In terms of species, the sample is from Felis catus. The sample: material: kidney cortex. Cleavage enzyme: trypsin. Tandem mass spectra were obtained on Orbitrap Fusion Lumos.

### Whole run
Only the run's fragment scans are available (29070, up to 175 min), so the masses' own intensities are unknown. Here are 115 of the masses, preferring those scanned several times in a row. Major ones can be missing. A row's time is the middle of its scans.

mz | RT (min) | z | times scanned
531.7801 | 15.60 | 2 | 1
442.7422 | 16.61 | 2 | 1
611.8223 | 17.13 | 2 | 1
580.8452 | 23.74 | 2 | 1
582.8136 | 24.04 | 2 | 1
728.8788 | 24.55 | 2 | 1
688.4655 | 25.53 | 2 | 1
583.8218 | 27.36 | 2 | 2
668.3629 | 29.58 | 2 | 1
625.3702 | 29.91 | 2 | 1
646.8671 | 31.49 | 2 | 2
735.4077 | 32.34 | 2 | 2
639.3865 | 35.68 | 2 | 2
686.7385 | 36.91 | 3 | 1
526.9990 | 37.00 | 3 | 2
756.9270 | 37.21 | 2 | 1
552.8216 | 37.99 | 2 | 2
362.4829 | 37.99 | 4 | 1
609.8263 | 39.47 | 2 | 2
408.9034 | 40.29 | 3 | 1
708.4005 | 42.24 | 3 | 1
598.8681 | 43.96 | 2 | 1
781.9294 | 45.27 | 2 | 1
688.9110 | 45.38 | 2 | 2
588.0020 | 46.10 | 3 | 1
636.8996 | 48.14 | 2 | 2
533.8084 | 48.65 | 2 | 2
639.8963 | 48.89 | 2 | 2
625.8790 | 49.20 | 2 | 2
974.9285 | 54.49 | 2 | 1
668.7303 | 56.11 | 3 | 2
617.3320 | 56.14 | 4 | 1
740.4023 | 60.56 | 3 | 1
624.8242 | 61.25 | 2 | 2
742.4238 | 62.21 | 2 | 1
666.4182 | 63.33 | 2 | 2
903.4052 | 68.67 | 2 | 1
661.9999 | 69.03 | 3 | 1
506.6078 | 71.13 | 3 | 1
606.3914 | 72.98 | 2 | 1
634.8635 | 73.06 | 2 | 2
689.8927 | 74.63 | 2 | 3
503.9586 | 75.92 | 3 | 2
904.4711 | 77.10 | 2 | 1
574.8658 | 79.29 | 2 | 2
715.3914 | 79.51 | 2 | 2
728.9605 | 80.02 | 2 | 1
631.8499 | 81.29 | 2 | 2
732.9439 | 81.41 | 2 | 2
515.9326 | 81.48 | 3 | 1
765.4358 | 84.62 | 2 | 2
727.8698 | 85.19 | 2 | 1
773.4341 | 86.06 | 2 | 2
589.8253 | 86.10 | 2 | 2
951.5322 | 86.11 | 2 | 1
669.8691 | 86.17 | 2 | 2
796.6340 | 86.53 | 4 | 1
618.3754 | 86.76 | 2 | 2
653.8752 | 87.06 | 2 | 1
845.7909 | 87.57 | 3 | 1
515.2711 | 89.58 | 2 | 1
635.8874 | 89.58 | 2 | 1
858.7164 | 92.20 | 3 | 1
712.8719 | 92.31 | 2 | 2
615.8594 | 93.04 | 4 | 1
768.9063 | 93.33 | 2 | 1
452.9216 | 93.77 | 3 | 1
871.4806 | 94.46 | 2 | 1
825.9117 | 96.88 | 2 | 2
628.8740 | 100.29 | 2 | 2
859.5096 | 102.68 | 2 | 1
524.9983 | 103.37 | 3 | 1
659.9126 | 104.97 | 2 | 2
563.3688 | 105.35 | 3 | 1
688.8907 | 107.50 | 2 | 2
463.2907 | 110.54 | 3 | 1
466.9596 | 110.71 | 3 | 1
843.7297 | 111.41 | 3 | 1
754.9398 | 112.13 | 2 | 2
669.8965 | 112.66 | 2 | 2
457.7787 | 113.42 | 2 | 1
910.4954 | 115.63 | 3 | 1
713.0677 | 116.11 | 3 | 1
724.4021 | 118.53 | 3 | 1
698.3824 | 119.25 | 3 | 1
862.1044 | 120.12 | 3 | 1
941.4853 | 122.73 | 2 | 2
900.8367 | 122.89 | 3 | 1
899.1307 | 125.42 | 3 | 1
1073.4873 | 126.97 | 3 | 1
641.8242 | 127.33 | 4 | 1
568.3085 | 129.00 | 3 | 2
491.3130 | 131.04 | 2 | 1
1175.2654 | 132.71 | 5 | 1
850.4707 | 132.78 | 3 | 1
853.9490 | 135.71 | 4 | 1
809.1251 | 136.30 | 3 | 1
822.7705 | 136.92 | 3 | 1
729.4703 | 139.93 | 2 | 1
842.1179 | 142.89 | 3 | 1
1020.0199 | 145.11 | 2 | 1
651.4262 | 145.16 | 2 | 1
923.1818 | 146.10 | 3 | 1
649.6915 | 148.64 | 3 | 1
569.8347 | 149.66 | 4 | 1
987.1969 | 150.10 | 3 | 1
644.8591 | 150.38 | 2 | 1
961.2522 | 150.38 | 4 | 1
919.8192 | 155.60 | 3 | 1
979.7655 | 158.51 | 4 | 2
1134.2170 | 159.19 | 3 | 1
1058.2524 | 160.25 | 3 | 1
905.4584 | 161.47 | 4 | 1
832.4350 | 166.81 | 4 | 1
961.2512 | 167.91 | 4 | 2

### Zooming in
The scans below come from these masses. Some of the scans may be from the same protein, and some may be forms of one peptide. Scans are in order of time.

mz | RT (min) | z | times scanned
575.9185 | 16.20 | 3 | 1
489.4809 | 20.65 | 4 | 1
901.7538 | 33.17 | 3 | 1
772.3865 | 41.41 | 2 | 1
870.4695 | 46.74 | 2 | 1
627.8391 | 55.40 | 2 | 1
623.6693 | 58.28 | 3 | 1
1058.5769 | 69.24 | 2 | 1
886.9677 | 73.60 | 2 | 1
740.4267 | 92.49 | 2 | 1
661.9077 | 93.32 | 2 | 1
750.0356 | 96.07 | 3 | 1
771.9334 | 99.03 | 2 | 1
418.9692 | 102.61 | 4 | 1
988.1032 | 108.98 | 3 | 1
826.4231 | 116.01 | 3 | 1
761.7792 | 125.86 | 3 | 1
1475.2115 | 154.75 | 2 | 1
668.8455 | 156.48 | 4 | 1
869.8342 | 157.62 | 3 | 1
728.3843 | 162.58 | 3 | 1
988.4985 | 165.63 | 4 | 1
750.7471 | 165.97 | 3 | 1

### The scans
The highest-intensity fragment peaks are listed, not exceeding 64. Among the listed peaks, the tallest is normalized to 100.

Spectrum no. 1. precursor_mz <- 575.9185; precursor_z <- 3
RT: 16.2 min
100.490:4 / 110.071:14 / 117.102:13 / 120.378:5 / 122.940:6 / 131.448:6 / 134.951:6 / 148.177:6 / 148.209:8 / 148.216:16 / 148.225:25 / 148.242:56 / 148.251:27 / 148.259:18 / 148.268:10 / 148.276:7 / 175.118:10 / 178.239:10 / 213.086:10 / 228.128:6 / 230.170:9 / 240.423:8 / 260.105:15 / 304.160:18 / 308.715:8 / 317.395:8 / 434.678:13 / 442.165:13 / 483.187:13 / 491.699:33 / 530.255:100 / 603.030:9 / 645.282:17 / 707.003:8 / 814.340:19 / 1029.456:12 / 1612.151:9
Fragment ions:
* 110.071 = immonium H
* 175.118 = y1
* 213.086 = internal-DP
* 260.105 = b2
* 304.160 = y2
* 434.678 = b7(2+)
* 483.187 = b8-NH3(2+)
* 491.699 = b8(2+)
* 530.255 = y4
* 645.282 = y5
* 1029.456 = y9
Proposed peptide: VC[Carbamidomethyl]YHHGNNVDPEER
Confidence: near certain

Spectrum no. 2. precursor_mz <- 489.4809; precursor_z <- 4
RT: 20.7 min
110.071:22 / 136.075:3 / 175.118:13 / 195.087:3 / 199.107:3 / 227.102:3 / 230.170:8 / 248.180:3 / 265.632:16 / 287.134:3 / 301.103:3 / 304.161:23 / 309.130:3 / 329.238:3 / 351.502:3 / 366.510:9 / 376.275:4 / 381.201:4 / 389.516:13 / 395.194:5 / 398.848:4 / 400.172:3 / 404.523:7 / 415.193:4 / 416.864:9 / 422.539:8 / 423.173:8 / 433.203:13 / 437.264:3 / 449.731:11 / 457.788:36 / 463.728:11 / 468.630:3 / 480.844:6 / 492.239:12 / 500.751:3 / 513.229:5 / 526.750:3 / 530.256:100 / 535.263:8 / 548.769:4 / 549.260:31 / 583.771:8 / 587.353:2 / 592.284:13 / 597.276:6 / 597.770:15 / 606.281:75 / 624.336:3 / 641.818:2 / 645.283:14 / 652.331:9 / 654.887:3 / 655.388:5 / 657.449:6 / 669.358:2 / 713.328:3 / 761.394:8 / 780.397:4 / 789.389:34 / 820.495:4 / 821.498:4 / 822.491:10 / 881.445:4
Against scan 1, the neutral mass is about 229.16 Da heavier. Shared peaks include scan 1's y1, y2, y4 and y5. Moved by the same mass, divided by the ion's charge: scan 1's b7(2+) to 549.260, b8(2+) to 606.281.
Fragment ions:
* 110.071 = immonium H
* 136.075 = immonium Y
* 175.118 = y1
* 195.087 = internal-HG
* 199.107 = internal-PE-CO
* 227.102 = internal-PE
* 230.170 = tag ion
* 265.632 = y4(2+)
* 287.134 = y2-NH3
* 304.161 = y2
* 309.130 = internal-HGN
* 329.238 = b1
* 366.510 = b7(3+)
* 395.194 = b4(2+)
* 404.523 = b8(3+)
* 415.193 = y3-H2O
* 423.173 = internal-HGNN
* 433.203 = y3
* 463.728 = b5(2+)
* 492.239 = b6(2+)
* 513.229 = y4-NH3
* 530.256 = y4
* 549.260 = b7(2+)
* 597.276 = b8-H2O(2+)
* 597.770 = b8-NH3(2+)
* 606.281 = b8(2+)
* 624.336 = a3
* 645.283 = y5
* 652.331 = b3
* 713.328 = b10(2+)
* 761.394 = a4
* 789.389 = b4
Proposed peptide: [TMT6plex]-VC[Carbamidomethyl]YHHGNNVDPEER
Confidence: near certain

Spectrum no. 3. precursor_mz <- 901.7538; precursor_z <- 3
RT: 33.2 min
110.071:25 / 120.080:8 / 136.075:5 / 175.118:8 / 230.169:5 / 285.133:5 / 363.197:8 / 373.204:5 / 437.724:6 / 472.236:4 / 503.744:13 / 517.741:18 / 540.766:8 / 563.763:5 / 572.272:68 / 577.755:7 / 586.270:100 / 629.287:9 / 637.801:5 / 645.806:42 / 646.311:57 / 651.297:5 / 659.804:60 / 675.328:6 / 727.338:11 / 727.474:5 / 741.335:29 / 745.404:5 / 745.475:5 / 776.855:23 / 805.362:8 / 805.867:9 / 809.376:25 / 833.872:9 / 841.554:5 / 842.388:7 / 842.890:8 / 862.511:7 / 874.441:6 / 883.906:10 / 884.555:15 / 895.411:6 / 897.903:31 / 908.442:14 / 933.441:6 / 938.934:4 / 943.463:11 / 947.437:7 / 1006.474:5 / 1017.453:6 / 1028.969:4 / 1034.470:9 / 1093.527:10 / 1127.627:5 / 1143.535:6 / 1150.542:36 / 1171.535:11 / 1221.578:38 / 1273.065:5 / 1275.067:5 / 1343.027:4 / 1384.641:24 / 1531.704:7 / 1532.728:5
Fragment ions: nothing assigned
Proposed peptide: unassigned
Some peaks fit a peptide that may have been co-isolated: [TMT6plex]-TREEEC[Carbamidomethyl]HFYAGGQVYPGETSR/3 at m/z 901.42, with y1 175.118, y3 363.197, y6 646.311, b4 745.404, y7 809.376, b5 874.441, y8 908.442, b6 1034.470, y10 1093.527, y11 1150.542, b7 1171.535, y12 1221.578, y13 1384.641

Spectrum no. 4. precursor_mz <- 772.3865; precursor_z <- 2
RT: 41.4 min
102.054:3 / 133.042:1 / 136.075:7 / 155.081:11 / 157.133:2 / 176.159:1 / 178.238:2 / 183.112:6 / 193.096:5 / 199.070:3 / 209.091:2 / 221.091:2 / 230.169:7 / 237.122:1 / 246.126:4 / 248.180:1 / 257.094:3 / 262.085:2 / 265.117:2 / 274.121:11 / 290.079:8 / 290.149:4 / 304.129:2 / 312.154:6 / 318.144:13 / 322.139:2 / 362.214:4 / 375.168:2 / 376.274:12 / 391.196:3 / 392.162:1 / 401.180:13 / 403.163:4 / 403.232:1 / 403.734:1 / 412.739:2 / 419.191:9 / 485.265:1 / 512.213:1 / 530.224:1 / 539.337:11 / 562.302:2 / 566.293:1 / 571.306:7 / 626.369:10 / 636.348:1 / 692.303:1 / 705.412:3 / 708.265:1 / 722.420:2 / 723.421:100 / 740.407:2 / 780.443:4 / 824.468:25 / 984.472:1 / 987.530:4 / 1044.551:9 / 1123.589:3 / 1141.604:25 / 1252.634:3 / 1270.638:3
Fragment ions:
* 102.054 = immonium E
* 133.042 = immonium C(cam)
* 136.075 = immonium Y
* 155.081 = internal-PG
* 193.096 = internal-GY-CO
* 221.091 = internal-GY
* 230.169 = tag ion
* 237.122 = internal-YT-CO
* 246.126 = a2
* 262.085 = internal-C[Carbamidomethyl]E-CO
* 265.117 = internal-YT
* 274.121 = b2
* 290.079 = internal-C[Carbamidomethyl]E
* 304.129 = internal-GYT-H2O
* 318.144 = internal-PGY
* 322.139 = internal-GYT
* 375.168 = a3
* 376.274 = y1
* 403.163 = b3
* 403.734 = y5-H2O(2+)
* 412.739 = y5(2+)
* 419.191 = internal-PGYT
* 485.265 = y6-H2O(2+)
* 539.337 = y2
* 562.302 = y8-H2O(2+)
* 571.306 = y8(2+)
* 626.369 = y3
* 705.412 = y4-H2O
* 723.421 = y4
* 824.468 = y5
* 987.530 = y6
* 1044.551 = y7
* 1123.589 = y8-H2O
* 1141.604 = y8
* 1252.634 = y9-H2O
* 1270.638 = y9
Proposed peptide: IC[Carbamidomethyl]EPGYTPSYK[TMT6plex]
Confidence: near certain

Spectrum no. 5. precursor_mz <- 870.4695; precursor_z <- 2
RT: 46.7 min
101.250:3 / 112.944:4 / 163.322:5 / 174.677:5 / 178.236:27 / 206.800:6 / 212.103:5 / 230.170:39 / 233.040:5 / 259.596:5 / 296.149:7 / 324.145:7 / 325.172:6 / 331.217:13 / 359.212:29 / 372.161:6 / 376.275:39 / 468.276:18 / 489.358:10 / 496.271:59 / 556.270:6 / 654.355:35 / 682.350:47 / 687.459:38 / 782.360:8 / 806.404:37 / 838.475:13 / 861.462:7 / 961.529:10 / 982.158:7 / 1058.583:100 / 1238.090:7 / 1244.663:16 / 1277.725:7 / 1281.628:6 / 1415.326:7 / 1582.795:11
Fragment ions:
* 212.103 = internal-PN
* 230.170 = tag ion
* 296.149 = internal-HW-CO
* 324.145 = internal-HW
* 331.217 = a1
* 359.212 = b1
* 376.275 = y1
* 468.276 = a2
* 489.358 = y2
* 496.271 = b2
* 654.355 = a3
* 682.350 = b3
* 687.459 = y4
* 861.462 = p-H2O(2+)
* 961.529 = y6
* 1058.583 = y7
* 1244.663 = y8
Proposed peptide: [TMT6plex]-EHWPNC[Carbamidomethyl]PTIK[TMT6plex]
Confidence: near certain

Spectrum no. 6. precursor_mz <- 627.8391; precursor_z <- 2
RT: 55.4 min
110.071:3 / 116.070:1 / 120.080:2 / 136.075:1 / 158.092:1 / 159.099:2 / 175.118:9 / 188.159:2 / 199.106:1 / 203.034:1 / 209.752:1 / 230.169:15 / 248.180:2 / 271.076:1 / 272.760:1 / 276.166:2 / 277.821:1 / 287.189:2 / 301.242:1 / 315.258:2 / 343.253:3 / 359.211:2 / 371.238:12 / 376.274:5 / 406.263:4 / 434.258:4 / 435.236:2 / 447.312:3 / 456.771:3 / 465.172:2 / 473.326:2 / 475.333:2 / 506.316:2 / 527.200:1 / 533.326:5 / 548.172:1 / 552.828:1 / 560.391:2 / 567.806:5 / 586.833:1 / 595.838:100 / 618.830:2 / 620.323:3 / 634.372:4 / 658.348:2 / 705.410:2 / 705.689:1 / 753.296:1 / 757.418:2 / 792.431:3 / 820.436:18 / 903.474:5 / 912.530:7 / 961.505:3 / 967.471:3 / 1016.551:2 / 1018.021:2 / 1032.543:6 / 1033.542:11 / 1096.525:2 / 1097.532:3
Fragment ions:
* 120.080 = immonium F
* 158.092 = y1-NH3
* 175.118 = y1
* 230.169 = tag ion
* 287.189 = b1
* 371.238 = y3-CH4SO
* 406.263 = a2
* 434.258 = b2
* 435.236 = y3
* 533.326 = b3
* 595.838 = p-CH4SO(2+)
* 618.830 = p-H2O(2+)
* 634.372 = b4
* 658.348 = y6-CH4SO
* 705.410 = b5
* 757.418 = y7-CH4SO
* 820.436 = b6
* 903.474 = b7-CH4SO
* 967.471 = b7
* 1016.551 = b8-CH4SO
Proposed peptide: [TMT6plex]-GFVTADM[Oxidation]IR
Confidence: near certain

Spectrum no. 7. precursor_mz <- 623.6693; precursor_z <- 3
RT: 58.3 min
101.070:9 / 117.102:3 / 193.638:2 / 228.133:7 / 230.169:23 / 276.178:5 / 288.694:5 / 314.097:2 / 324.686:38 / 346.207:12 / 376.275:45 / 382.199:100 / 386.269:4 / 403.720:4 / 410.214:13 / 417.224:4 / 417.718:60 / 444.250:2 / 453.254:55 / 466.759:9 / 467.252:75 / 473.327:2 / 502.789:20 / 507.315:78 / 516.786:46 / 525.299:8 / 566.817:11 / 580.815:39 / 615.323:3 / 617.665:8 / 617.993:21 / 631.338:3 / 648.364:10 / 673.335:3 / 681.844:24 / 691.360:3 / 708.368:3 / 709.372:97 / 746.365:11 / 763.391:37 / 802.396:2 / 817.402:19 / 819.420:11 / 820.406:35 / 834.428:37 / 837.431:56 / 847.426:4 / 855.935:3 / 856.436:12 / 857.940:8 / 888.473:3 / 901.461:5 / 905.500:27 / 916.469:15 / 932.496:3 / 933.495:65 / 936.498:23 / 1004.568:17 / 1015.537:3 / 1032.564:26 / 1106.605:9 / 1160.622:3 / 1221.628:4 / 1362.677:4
Fragment ions:
* 101.070 = immonium Q
* 193.638 = b1(2+)
* 228.133 = internal-VQ
* 230.169 = tag ion
* 324.686 = b3(2+)
* 376.275 = y1
* 382.199 = b4(2+)
* 386.269 = b1
* 410.214 = y5-H2O(2+)
* 417.718 = b5(2+)
* 467.252 = b6(2+)
* 507.315 = y2
* 516.786 = b7(2+)
* 580.815 = b8(2+)
* 615.323 = b9-H2O(2+)
* 617.665 = p-H2O(3+)
* 617.993 = p-NH3(3+)
* 631.338 = b3-NH3
* 648.364 = b3
* 673.335 = b10-NH3(2+)
* 681.844 = b10(2+)
* 691.360 = y4-H2O
* 709.372 = y4
* 746.365 = b4-NH3
* 763.391 = b4
* 817.402 = b5-NH3
* 819.420 = y5-H2O
* 820.406 = y5-NH3
* 834.428 = b5
* 837.431 = y5
* 905.500 = a6
* 916.469 = b6-NH3
* 933.495 = b6
* 936.498 = y6
* 1004.568 = a7
* 1015.537 = b7-NH3
* 1032.564 = b7
* 1106.605 = y8
* 1160.622 = b8
* 1221.628 = y9
* 1362.677 = b10
Proposed peptide: [TMT6plex]-RFDDAVVQSDMK[TMT6plex]
Confidence: near certain

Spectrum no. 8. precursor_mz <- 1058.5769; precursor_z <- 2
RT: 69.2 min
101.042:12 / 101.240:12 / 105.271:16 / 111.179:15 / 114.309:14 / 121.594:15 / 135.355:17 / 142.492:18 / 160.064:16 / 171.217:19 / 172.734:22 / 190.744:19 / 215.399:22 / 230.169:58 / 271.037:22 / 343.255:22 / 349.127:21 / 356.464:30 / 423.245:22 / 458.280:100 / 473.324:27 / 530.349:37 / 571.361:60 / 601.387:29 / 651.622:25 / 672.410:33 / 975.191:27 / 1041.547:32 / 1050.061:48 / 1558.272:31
Fragment ions:
* 230.169 = tag ion
* 343.255 = b1
* 458.280 = b2
* 473.324 = y2
* 530.349 = y3
* 571.361 = b3
* 601.387 = y4
* 672.410 = b4
Proposed peptide: [TMT6plex]-LDITPNSGTTGNNAGPK[TMT6plex] via the M+1 peak
Confidence: very likely

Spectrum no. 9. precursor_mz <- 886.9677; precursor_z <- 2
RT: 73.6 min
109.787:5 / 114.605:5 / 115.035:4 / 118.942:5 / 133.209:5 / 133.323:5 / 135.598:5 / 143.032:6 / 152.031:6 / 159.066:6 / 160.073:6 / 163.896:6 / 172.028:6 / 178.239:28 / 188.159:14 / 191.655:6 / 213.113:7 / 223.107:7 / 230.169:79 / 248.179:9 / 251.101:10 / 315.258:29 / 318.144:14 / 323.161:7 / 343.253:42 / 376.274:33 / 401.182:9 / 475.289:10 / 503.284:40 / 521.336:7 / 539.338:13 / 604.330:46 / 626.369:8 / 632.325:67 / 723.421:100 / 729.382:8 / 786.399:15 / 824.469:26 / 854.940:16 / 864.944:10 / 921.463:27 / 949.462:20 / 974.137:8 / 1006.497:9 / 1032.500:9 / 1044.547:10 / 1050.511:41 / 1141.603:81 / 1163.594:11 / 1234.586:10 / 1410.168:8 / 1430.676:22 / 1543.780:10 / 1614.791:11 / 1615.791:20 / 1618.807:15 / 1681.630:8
Compared with scan 4, the neutral mass is about 229.16 Da heavier. Recurring here: scan 4's y1, y2, y3, y4, y5, y7 and y8. Moved by the same mass: scan 4's b2 to 503.284, b3 to 632.325.
Fragment ions:
* 223.107 = internal-SY-CO
* 230.169 = tag ion
* 251.101 = internal-SY
* 315.258 = a1
* 318.144 = internal-PGY
* 343.253 = b1
* 376.274 = y1
* 475.289 = a2
* 503.284 = b2
* 539.338 = y2
* 604.330 = a3
* 626.369 = y3
* 632.325 = b3
* 723.421 = y4
* 729.382 = b4
* 786.399 = b5
* 824.469 = y5
* 921.463 = a6
* 949.462 = b6
* 1032.500 = b7-H2O
* 1044.547 = y7
* 1050.511 = b7
* 1141.603 = y8
* 1234.586 = b9
* 1430.676 = y10
Proposed peptide: [TMT6plex]-IC[Carbamidomethyl]EPGYTPSYK[TMT6plex]
Confidence: near certain

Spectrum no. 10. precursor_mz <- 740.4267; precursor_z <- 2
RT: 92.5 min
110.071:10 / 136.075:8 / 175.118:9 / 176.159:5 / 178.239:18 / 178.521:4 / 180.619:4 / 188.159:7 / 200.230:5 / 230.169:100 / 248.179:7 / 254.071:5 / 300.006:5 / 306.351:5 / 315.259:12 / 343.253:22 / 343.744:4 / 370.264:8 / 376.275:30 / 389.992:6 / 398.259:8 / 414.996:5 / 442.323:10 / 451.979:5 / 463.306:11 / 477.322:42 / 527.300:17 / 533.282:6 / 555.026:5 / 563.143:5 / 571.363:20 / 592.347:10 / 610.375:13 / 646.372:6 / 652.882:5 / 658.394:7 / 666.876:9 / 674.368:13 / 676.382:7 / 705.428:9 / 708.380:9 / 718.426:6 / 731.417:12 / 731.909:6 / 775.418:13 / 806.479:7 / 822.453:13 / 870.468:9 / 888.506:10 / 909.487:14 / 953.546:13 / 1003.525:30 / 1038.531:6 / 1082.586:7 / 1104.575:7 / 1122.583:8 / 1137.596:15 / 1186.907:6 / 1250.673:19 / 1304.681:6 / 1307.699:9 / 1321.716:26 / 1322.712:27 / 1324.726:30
Fragment ions:
* 230.169 = tag ion
* 315.259 = a1
* 343.253 = b1
* 376.275 = y1
* 442.323 = b2
* 463.306 = y2
* 571.363 = b3
* 610.375 = y3
* 658.394 = b4
* 708.380 = y4-NH3
* 731.417 = p-H2O(2+)
* 731.909 = p-NH3(2+)
* 822.453 = y5
* 870.468 = b6
* 909.487 = y6
* 1038.531 = y7
* 1104.575 = b8
* 1137.596 = y8
Proposed peptide: [TMT6plex]-IVESPDFSK[TMT6plex]
Confidence: very likely
Probable second peptide in the scan: [TMT6plex]-PAEFTIDTK[TMT6plex]/2 at m/z 740.43, with b2 398.259, y2 477.322, b3 527.300, y3 592.347, b4 674.368, y4 705.428, b5 775.418, y5 806.479, b6 888.506, y6 953.546, b7 1003.525, y7 1082.586

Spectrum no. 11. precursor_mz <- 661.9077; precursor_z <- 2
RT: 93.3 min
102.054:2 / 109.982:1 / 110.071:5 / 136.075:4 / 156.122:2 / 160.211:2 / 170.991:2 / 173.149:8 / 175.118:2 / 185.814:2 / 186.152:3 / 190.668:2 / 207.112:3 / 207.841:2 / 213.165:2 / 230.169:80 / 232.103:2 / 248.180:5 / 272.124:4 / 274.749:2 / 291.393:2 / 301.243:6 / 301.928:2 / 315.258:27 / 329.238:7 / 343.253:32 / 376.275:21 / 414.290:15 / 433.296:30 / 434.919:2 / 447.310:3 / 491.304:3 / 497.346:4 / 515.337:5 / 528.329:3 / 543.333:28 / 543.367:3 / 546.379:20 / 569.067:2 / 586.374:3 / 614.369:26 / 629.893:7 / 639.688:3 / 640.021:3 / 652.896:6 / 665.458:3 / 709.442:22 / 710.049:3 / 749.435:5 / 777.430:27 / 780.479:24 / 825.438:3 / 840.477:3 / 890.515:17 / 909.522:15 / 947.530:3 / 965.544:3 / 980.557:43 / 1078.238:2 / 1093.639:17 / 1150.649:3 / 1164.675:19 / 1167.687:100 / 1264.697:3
Fragment ions:
* 102.054 = immonium E
* 136.075 = immonium Y
* 230.169 = tag ion
* 272.124 = internal-AEA
* 315.258 = a1
* 343.253 = b1
* 376.275 = y1
* 414.290 = b2
* 433.296 = y2
* 515.337 = a3
* 543.333 = b3
* 546.379 = y3
* 586.374 = a4
* 614.369 = b4
* 652.896 = p-H2O(2+)
* 709.442 = y4
* 749.435 = a5
* 777.430 = b5
* 780.479 = y5
* 890.515 = b6
* 909.522 = y6
* 947.530 = b7
* 980.557 = y7
Proposed peptide: [TMT6plex]-IAEAYLGK[TMT6plex]
Confidence: near certain

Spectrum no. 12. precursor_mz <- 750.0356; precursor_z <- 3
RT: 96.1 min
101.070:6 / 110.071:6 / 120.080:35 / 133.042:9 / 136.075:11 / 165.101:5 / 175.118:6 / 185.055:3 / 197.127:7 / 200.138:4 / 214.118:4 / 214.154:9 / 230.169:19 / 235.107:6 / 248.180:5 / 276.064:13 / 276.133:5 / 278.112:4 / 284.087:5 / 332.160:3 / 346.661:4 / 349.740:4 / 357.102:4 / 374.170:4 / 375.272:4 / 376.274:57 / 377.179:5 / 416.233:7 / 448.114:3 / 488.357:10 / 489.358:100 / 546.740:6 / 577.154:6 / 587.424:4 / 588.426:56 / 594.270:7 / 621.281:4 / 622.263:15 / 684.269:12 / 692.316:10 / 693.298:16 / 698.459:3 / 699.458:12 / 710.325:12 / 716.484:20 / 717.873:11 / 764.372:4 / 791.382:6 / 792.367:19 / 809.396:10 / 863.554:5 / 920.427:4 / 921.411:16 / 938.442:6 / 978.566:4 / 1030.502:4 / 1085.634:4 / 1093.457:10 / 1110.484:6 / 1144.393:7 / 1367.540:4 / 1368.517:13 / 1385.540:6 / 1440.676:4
Fragment ions:
* 101.070 = a1
* 110.071 = immonium H
* 120.080 = immonium F
* 133.042 = immonium C(cam)
* 214.154 = a2
* 230.169 = tag ion
* 276.064 = internal-DC[Carbamidomethyl]
* 276.133 = internal-FQ
* 346.661 = b6-H2O(2+)
* 374.170 = internal-LME
* 376.274 = y1
* 448.114 = internal-GDC[Carbamidomethyl]D
* 489.358 = y2
* 546.740 = b10-H2O(2+)
* 588.426 = y3
* 621.281 = b5-H2O
* 622.263 = b5-NH3
* 684.269 = b12-H2O(2+)
* 692.316 = b6-H2O
* 693.298 = b6-NH3
* 699.458 = y4-NH3
* 710.325 = b6
* 716.484 = y4
* 791.382 = b7-H2O
* 792.367 = b7-NH3
* 809.396 = b7
* 863.554 = y5
* 920.427 = b8-H2O
* 921.411 = b8-NH3
* 938.442 = b8
* 1093.457 = b10-NH3
* 1110.484 = b10
* 1367.540 = b12-H2O
* 1368.517 = b12-NH3
* 1385.540 = b12
Proposed peptide: QLMEHAVEGDC[Carbamidomethyl]DFQVLK[TMT6plex]
Confidence: near certain

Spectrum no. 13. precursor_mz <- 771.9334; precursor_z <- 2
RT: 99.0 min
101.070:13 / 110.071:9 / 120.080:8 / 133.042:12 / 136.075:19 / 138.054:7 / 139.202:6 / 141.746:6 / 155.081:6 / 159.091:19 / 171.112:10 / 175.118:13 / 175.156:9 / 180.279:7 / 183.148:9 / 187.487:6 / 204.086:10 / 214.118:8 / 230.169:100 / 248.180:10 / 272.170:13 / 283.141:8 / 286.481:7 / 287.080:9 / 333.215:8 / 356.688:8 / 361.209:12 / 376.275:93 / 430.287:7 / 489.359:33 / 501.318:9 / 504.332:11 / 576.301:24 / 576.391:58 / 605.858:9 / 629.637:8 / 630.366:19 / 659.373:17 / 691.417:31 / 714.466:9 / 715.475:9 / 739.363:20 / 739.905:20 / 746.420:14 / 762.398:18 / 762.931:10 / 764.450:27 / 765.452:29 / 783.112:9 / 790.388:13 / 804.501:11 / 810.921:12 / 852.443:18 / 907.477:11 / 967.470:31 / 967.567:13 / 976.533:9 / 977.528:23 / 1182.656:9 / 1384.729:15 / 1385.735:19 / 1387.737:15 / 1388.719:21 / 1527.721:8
Fragment ions:
* 101.070 = immonium Q
* 136.075 = immonium Y
* 230.169 = tag ion
* 333.215 = a1
* 361.209 = b1
* 376.275 = y1
* 489.359 = y2
* 576.301 = b3
* 576.391 = y3
* 691.417 = y4
* 739.363 = b4
* 762.931 = p-H2O(2+)
* 804.501 = y5
* 852.443 = b5
* 967.470 = b6
* 967.567 = y6
* 1182.656 = y8
Proposed peptide: [TMT6plex]-MSQYLN[Deamidated]SLK[TMT6plex]
Confidence: near certain

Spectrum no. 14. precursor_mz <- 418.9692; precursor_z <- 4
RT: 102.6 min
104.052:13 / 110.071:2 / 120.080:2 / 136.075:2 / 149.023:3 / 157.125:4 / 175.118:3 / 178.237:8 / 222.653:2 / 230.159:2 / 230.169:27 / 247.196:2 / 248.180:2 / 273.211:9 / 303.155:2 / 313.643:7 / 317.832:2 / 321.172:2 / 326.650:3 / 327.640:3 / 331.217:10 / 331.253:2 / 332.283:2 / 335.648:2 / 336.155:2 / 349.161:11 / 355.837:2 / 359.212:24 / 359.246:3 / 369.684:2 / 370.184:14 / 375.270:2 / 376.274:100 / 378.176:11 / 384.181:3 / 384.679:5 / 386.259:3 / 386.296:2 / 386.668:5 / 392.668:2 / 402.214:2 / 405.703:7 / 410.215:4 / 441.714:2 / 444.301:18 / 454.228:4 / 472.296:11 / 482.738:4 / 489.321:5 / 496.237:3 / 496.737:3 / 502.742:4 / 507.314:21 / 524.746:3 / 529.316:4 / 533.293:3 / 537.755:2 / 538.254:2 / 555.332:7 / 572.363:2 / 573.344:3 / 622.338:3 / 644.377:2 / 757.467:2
Fragment ions: nothing assigned
Proposed peptide: no reliable match

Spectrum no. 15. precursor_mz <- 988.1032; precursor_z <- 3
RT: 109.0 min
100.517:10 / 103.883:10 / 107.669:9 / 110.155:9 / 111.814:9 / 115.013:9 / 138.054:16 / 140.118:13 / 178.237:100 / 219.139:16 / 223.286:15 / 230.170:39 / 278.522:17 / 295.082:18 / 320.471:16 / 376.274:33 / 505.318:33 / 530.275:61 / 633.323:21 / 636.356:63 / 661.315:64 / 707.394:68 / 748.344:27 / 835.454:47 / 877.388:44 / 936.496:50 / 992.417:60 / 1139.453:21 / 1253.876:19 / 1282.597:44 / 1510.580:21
Fragment ions:
* 230.170 = tag ion
* 376.274 = y1
* 505.318 = y2
* 530.275 = b3
* 633.323 = a4
* 636.356 = y3
* 661.315 = b4
* 707.394 = y4
* 748.344 = b5
* 835.454 = y5
* 877.388 = b6
* 936.496 = y6
* 992.417 = b7
* 1139.453 = b8
* 1282.597 = y9
* 1510.580 = b11
Proposed peptide: [TMT6plex]-NADMSEDM[Oxidation]QQDAVDC[Carbamidomethyl]ATQAMEK[TMT6plex]
Confidence: near certain

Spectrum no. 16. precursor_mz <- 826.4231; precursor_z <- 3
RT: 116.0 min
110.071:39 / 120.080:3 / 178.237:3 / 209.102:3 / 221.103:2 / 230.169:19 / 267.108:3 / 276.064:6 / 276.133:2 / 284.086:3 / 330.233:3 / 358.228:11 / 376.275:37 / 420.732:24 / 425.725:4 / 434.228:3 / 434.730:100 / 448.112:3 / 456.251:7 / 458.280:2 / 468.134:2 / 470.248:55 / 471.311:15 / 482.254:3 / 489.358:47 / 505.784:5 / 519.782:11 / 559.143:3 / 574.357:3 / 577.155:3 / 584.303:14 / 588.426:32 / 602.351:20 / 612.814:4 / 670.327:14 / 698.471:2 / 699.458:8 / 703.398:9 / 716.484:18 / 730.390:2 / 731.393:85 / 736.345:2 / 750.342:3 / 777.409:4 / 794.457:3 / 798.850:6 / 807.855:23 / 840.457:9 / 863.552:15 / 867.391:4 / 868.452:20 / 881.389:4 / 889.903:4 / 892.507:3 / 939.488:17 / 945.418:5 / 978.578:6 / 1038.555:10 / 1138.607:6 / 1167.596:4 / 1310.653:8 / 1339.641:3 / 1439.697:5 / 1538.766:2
Relative to scan 12, this peptide measures about 229.16 Da heavier. The peaks in common include scan 12's y1, y2, y3, y4 and y5. Moved by the same mass: scan 12's b6 to 939.488, b7 to 1038.555, b8 to 1167.596, b10 to 1339.641.
Fragment ions:
* 110.071 = immonium H
* 120.080 = immonium F
* 209.102 = internal-HA
* 230.169 = tag ion
* 267.108 = internal-EH
* 276.064 = internal-DC[Carbamidomethyl]
* 276.133 = internal-FQ
* 330.233 = a1
* 358.228 = b1
* 376.275 = y1
* 425.725 = b5-H2O(2+)
* 434.730 = b5(2+)
* 448.112 = internal-GDC[Carbamidomethyl]D
* 470.248 = b6(2+)
* 471.311 = b2
* 489.358 = y2
* 519.782 = b7(2+)
* 574.357 = a3
* 584.303 = b8(2+)
* 588.426 = y3
* 602.351 = b3
* 612.814 = b9(2+)
* 670.327 = b10(2+)
* 698.471 = y4-H2O
* 699.458 = y4-NH3
* 703.398 = a4
* 716.484 = y4
* 731.393 = b4
* 750.342 = b11(2+)
* 798.850 = b12-H2O(2+)
* 807.855 = b12(2+)
* 840.457 = a5
* 863.552 = y5
* 868.452 = b5
* 881.389 = b13(2+)
* 939.488 = b6
* 945.418 = b14(2+)
* 978.578 = y6
* 1038.555 = b7
* 1138.607 = y7
* 1167.596 = b8
* 1310.653 = y9
* 1339.641 = b10
* 1439.697 = y10
* 1538.766 = y11
Proposed peptide: [TMT6plex]-QLMEHAVEGDC[Carbamidomethyl]DFQVLK[TMT6plex]
Confidence: near certain

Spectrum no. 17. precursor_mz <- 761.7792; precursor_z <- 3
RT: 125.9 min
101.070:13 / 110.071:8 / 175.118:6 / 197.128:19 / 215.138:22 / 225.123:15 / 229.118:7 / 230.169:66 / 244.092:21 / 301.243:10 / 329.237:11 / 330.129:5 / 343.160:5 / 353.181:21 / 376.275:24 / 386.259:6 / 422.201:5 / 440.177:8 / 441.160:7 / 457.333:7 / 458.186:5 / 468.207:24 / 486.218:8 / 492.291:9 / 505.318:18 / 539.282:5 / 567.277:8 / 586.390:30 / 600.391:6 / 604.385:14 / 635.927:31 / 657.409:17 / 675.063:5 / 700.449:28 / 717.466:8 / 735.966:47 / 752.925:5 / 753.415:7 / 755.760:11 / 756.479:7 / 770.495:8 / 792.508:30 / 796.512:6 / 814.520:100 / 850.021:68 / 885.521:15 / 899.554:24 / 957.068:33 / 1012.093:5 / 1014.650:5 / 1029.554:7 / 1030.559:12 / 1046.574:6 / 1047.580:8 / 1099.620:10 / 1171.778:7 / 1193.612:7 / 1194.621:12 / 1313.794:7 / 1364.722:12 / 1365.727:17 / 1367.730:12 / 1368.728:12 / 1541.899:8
Fragment ions:
* 101.070 = immonium Q
* 215.138 = a2
* 225.123 = b2-H2O
* 229.118 = internal-DL
* 230.169 = tag ion
* 244.092 = internal-QD
* 330.129 = internal-DVD
* 343.160 = internal-QDV
* 353.181 = b3-H2O
* 376.275 = y1
* 457.333 = internal-VK[TMT6plex]
* 458.186 = internal-QDVD
* 468.207 = b4-H2O
* 486.218 = b4
* 505.318 = y2
* 567.277 = b5-H2O
* 586.390 = y6(2+)
* 604.385 = y3
* 635.927 = y7(2+)
* 657.409 = internal-AEVK[TMT6plex]
* 700.449 = y8(2+)
* 717.466 = y4
* 735.966 = y9(2+)
* 792.508 = y10(2+)
* 796.512 = y5-H2O
* 814.520 = y5
* 850.021 = y11(2+)
* 899.554 = y12(2+)
* 957.068 = y13(2+)
* 1012.093 = y14-H2O(2+)
* 1171.778 = y6
Proposed peptide: ELQDVDLAEVK[TMT6plex]PLVEK[TMT6plex]
Confidence: near certain

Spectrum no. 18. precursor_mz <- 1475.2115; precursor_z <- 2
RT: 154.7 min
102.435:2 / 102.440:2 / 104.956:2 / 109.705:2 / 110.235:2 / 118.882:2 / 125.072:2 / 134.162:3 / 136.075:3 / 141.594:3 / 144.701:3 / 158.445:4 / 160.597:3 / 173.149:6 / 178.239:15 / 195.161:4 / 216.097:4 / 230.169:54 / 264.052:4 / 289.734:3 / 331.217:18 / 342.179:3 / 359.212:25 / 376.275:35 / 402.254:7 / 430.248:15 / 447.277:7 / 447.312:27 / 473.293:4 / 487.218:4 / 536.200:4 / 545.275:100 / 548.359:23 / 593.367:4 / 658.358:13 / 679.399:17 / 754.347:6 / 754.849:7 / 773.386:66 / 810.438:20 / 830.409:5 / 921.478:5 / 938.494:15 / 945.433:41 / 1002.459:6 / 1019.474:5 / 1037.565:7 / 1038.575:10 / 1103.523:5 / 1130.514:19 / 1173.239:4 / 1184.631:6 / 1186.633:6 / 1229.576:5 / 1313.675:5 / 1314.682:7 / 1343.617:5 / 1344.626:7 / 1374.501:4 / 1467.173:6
Fragment ions: nothing assigned
Proposed peptide: unassigned

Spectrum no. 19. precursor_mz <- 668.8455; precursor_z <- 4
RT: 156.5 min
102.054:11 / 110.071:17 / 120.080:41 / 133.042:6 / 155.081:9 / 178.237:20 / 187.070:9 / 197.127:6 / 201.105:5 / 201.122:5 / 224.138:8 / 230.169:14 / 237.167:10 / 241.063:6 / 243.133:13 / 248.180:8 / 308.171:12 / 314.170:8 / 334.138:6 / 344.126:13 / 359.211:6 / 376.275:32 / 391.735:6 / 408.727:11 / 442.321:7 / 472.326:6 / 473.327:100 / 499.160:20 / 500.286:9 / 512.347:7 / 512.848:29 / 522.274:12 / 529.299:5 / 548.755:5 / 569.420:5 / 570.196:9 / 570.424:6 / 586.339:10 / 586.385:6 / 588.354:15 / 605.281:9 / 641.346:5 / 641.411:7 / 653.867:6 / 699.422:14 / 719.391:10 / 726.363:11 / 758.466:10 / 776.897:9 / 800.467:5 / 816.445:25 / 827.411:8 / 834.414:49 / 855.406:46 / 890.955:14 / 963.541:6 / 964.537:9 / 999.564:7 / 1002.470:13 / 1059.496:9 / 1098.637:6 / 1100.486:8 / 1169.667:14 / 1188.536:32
Fragment ions:
* 102.054 = immonium E
* 120.080 = immonium F
* 187.070 = internal-GE
* 230.169 = tag ion
* 237.167 = y2(2+)
* 243.133 = internal-EI
* 314.170 = internal-IEA
* 334.138 = internal-FGE
* 344.126 = internal-PMD
* 359.211 = b1
* 376.275 = y1
* 408.727 = y5(2+)
* 473.327 = y2
* 522.274 = b2
* 588.354 = y3
* 641.346 = a3
* 719.391 = y4
* 726.363 = b4
* 816.445 = y5
* 827.411 = a5
* 855.406 = b5
* 1002.470 = b6
* 1059.496 = b7
* 1188.536 = b8
Proposed peptide: [TMT6plex]-EYFGEFGEIEAIELPMDPK[TMT6plex]
Confidence: near certain

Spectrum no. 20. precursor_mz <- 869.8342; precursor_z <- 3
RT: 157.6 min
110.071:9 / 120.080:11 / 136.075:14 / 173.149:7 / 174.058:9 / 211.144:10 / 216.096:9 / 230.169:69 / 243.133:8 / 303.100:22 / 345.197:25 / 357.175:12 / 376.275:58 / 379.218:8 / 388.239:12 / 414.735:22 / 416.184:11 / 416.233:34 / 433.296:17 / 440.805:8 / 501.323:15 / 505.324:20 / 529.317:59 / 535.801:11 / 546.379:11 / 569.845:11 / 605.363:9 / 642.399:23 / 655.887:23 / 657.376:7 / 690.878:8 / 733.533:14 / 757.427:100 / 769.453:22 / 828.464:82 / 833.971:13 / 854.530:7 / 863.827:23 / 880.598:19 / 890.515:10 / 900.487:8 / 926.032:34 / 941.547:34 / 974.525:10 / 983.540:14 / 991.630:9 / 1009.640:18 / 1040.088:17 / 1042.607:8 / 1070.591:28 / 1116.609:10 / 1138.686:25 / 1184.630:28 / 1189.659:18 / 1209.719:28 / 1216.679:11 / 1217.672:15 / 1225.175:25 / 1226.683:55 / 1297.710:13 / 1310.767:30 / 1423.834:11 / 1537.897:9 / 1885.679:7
Fragment ions:
* 120.080 = immonium F
* 230.169 = tag ion
* 243.133 = internal-LE
* 345.197 = b1
* 357.175 = internal-LEN
* 376.275 = y1
* 388.239 = a2
* 416.233 = b2
* 440.805 = y3(2+)
* 501.323 = a3
* 505.324 = y4(2+)
* 529.317 = b3
* 569.845 = y5(2+)
* 605.363 = y6(2+)
* 642.399 = b4
* 655.887 = y7(2+)
* 733.533 = y2
* 757.427 = b5
* 769.453 = y9(2+)
* 828.464 = b6
* 833.971 = y10(2+)
* 863.827 = p-H2O(3+)
* 880.598 = y3
* 890.515 = y11(2+)
* 926.032 = y12(2+)
* 941.547 = b7
* 983.540 = y13(2+)
* 991.630 = y4-H2O
* 1009.640 = y4
* 1040.088 = y14(2+)
* 1070.591 = b8
* 1116.609 = b16(2+)
* 1138.686 = y5
* 1184.630 = b9
* 1209.719 = y6
* 1297.710 = b10
* 1310.767 = y7
* 1537.897 = y9
Proposed peptide: [TMT6plex]-DAILDALENLTAEEFK[TMT6plex]K[TMT6plex]
Confidence: near certain

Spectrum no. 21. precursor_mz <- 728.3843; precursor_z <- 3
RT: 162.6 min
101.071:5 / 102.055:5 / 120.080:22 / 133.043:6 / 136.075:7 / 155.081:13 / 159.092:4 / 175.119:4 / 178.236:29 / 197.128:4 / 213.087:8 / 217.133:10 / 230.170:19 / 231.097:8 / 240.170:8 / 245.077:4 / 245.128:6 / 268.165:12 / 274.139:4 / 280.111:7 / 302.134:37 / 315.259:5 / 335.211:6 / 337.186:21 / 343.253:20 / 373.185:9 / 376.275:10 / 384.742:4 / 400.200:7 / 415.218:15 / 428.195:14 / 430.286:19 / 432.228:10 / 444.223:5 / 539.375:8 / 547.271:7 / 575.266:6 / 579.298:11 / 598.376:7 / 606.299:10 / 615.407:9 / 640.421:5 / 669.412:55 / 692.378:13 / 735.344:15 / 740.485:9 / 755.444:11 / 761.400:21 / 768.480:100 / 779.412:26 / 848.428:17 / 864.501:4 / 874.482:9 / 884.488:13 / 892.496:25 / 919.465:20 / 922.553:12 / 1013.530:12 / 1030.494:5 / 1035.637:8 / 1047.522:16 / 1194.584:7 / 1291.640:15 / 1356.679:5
Fragment ions:
* 101.071 = immonium Q
* 102.055 = immonium E
* 120.080 = immonium F
* 133.043 = immonium C(cam)
* 175.119 = y1
* 230.170 = tag ion
* 373.185 = internal-PFQ
* 432.228 = b2
* 444.223 = internal-PFQA
* 579.298 = b3
* 606.299 = y5
* 692.378 = b4
* 735.344 = y6
* 761.400 = b5-H2O
* 779.412 = b5
* 848.428 = y7
* 864.501 = a6
* 874.482 = b6-H2O
* 892.496 = b6
* 919.465 = y8
* 1030.494 = y9-NH3
* 1047.522 = y9
* 1194.584 = y10
* 1291.640 = y11
Proposed peptide: [TMT6plex]-SDFLSLPFQAIEC[Carbamidomethyl]SLAR
Confidence: near certain

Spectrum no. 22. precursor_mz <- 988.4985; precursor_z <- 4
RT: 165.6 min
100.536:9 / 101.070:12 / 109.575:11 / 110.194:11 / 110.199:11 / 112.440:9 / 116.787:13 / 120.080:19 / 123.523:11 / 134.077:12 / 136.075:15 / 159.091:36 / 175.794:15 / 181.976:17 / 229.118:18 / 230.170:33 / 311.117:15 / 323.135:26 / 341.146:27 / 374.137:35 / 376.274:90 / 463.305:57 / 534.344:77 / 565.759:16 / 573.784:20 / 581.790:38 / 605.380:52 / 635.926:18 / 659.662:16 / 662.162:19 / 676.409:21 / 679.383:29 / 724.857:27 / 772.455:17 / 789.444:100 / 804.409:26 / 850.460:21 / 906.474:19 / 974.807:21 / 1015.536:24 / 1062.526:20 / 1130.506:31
Fragment ions:
* 120.080 = immonium F
* 159.091 = immonium W
* 229.118 = internal-VE
* 230.170 = tag ion
* 323.135 = internal-NPE-H2O
* 341.146 = internal-NPE
* 374.137 = internal-PEM[Oxidation]
* 376.274 = y1
* 463.305 = y2
* 534.344 = y3
* 605.380 = y4
* 789.444 = b5
* 1015.536 = b7
Proposed peptide: [TMT6plex]-FALNNPEM[Oxidation]VEGLVLINVNPC[Carbamidomethyl]AEGWMDWAASK[TMT6plex] via the M+1 peak
Confidence: toss-up
Close rivals: [TMT6plex]-FALNNPEMVEGLVLINVNPC[Carbamidomethyl]AEGWM[Oxidation]DWAASK[TMT6plex] via the M+1 peak (long shot)

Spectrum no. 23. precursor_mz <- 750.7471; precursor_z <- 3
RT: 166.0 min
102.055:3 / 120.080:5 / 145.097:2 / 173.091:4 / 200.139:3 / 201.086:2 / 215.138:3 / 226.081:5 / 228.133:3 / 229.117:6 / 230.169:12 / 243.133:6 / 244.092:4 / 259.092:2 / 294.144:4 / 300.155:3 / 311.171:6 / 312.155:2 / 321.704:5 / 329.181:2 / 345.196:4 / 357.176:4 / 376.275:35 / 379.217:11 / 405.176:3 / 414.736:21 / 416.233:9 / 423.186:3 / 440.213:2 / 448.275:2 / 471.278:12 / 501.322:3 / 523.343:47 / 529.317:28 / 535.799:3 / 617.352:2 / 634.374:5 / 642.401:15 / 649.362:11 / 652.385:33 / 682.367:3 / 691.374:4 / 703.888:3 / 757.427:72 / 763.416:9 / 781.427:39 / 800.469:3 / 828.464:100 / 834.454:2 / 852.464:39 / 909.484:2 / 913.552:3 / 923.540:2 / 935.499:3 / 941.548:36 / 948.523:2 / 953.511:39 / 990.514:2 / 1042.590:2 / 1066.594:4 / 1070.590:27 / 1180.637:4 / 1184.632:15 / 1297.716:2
Relative to scan 20, this peptide measures about 357.26 Da lighter. Recurring here: scan 20's b4, b5, b6, b7, b8, b9, b10 and y1. Shifted by that mass: that scan's y3 to 523.343 (y2 here), y4 to 652.385 (y3 here), y5 to 781.427 (y4 here), y6 to 852.464 (y5 here), y7 to 953.511 (y6 here).
Fragment ions:
* 102.055 = immonium E
* 120.080 = immonium F
* 145.097 = internal-TA-CO
* 173.091 = internal-TA
* 200.139 = internal-NL-CO
* 201.086 = internal-AE
* 215.138 = internal-LT
* 226.081 = internal-EN-H2O
* 228.133 = internal-NL
* 229.117 = internal-LD
* 230.169 = tag ion
* 243.133 = internal-LE
* 244.092 = internal-EN
* 259.092 = internal-EE
* 300.155 = internal-LDA
* 311.171 = internal-NLT-H2O
* 329.181 = internal-NLT
* 345.196 = b1
* 357.176 = internal-LEN
* 376.275 = y1
* 416.233 = b2
* 501.322 = a3
* 523.343 = y2
* 529.317 = b3
* 634.374 = y3-H2O
* 642.401 = b4
* 652.385 = y3
* 757.427 = b5
* 763.416 = y4-H2O
* 781.427 = y4
* 800.469 = a6
* 828.464 = b6
* 834.454 = y5-H2O
* 852.464 = y5
* 909.484 = y14-NH3(2+)
* 913.552 = a7
* 923.540 = b7-H2O
* 935.499 = y6-H2O
* 941.548 = b7
* 953.511 = y6
* 1042.590 = a8
* 1066.594 = y7
* 1070.590 = b8
* 1180.637 = y8
* 1184.632 = b9
* 1297.716 = b10
Proposed peptide: [TMT6plex]-DAILDALENLTAEEFK[TMT6plex]
Confidence: near certain

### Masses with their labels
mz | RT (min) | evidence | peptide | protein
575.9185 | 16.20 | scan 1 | VC[Carbamidomethyl]YHHGNNVDPEER | PIPOX
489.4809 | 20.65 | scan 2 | [TMT6plex]-VC[Carbamidomethyl]YHHGNNVDPEER | PIPOX
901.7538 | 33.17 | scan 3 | no label | -
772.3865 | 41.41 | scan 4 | IC[Carbamidomethyl]EPGYTPSYK[TMT6plex] | CTSB
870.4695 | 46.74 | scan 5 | [TMT6plex]-EHWPNC[Carbamidomethyl]PTIK[TMT6plex] | CTSB
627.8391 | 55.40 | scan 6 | [TMT6plex]-GFVTADM[Oxidation]IR | CYB5R1
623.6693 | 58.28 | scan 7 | [TMT6plex]-RFDDAVVQSDMK[TMT6plex] | HSPA8
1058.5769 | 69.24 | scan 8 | [TMT6plex]-LDITPNSGTTGNNAGPK[TMT6plex] via the M+1 peak | NDRG1
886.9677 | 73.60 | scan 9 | [TMT6plex]-IC[Carbamidomethyl]EPGYTPSYK[TMT6plex] | CTSB
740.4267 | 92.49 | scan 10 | [TMT6plex]-IVESPDFSK[TMT6plex] | SEC23IP
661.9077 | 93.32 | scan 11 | [TMT6plex]-IAEAYLGK[TMT6plex] | HSPA8
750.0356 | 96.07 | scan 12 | QLMEHAVEGDC[Carbamidomethyl]DFQVLK[TMT6plex] | AHSG
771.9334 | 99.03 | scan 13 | [TMT6plex]-MSQYLN[Deamidated]SLK[TMT6plex] | CYB5R1
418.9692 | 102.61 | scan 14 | no label | -
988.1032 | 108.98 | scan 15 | [TMT6plex]-NADMSEDM[Oxidation]QQDAVDC[Carbamidomethyl]ATQAMEK[TMT6plex] | Dynein light chain (A0ABI7ZLH7)
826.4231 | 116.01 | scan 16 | [TMT6plex]-QLMEHAVEGDC[Carbamidomethyl]DFQVLK[TMT6plex] | AHSG
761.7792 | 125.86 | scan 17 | ELQDVDLAEVK[TMT6plex]PLVEK[TMT6plex] | NDRG1
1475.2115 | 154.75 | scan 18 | no label | -
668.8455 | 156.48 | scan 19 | [TMT6plex]-EYFGEFGEIEAIELPMDPK[TMT6plex] | Heterogeneous nuclear ribonucleoprotein A/B (Q9XSY6)
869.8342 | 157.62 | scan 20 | [TMT6plex]-DAILDALENLTAEEFK[TMT6plex]K[TMT6plex] | PYCARD
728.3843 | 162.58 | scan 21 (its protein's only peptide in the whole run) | [TMT6plex]-SDFLSLPFQAIEC[Carbamidomethyl]SLAR | TDRKH (rests on one peptide)
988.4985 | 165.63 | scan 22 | [TMT6plex]-FALNNPEM[Oxidation]VEGLVLINVNPC[Carbamidomethyl]AEGWMDWAASK[TMT6plex] via the M+1 peak (uncertain) | NDRG1, if the peptide is right
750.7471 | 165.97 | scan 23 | [TMT6plex]-DAILDALENLTAEEFK[TMT6plex] | PYCARD

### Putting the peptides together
- Scans 4, 5 and 9: 2 peptides of Cathepsin B (CTSB, A0ABI7WT34). These scans cover residues 88-97 and 210-220 of its 339 residues.
- Scans 6 and 13: 2 peptides of NADH-cytochrome b5 reductase (CYB5R1, A0ABI7XJ57). These scans cover residues 131-139 and 255-263 of its 305 residues.
- Scans 7 and 11: 2 peptides of Heat shock protein family A (Hsp70) member 8 (HSPA8, A0ABI7YYV4). These scans cover residues 86-97 and 139-146 of its 655 residues.
- Scans 8 and 17: 2 peptides of N-myc downstream-regulated gene 1 protein (NDRG1, A0ABI7WCY6). These scans cover residues 4-19 and 411-427 of its 433 residues. Scan 22 may belong here too.
- Scans 20 and 23: 2 peptides of PYD and CARD domain containing (PYCARD, A0ABI7YZT8). These scans cover residues 6-22 of its 195 residues.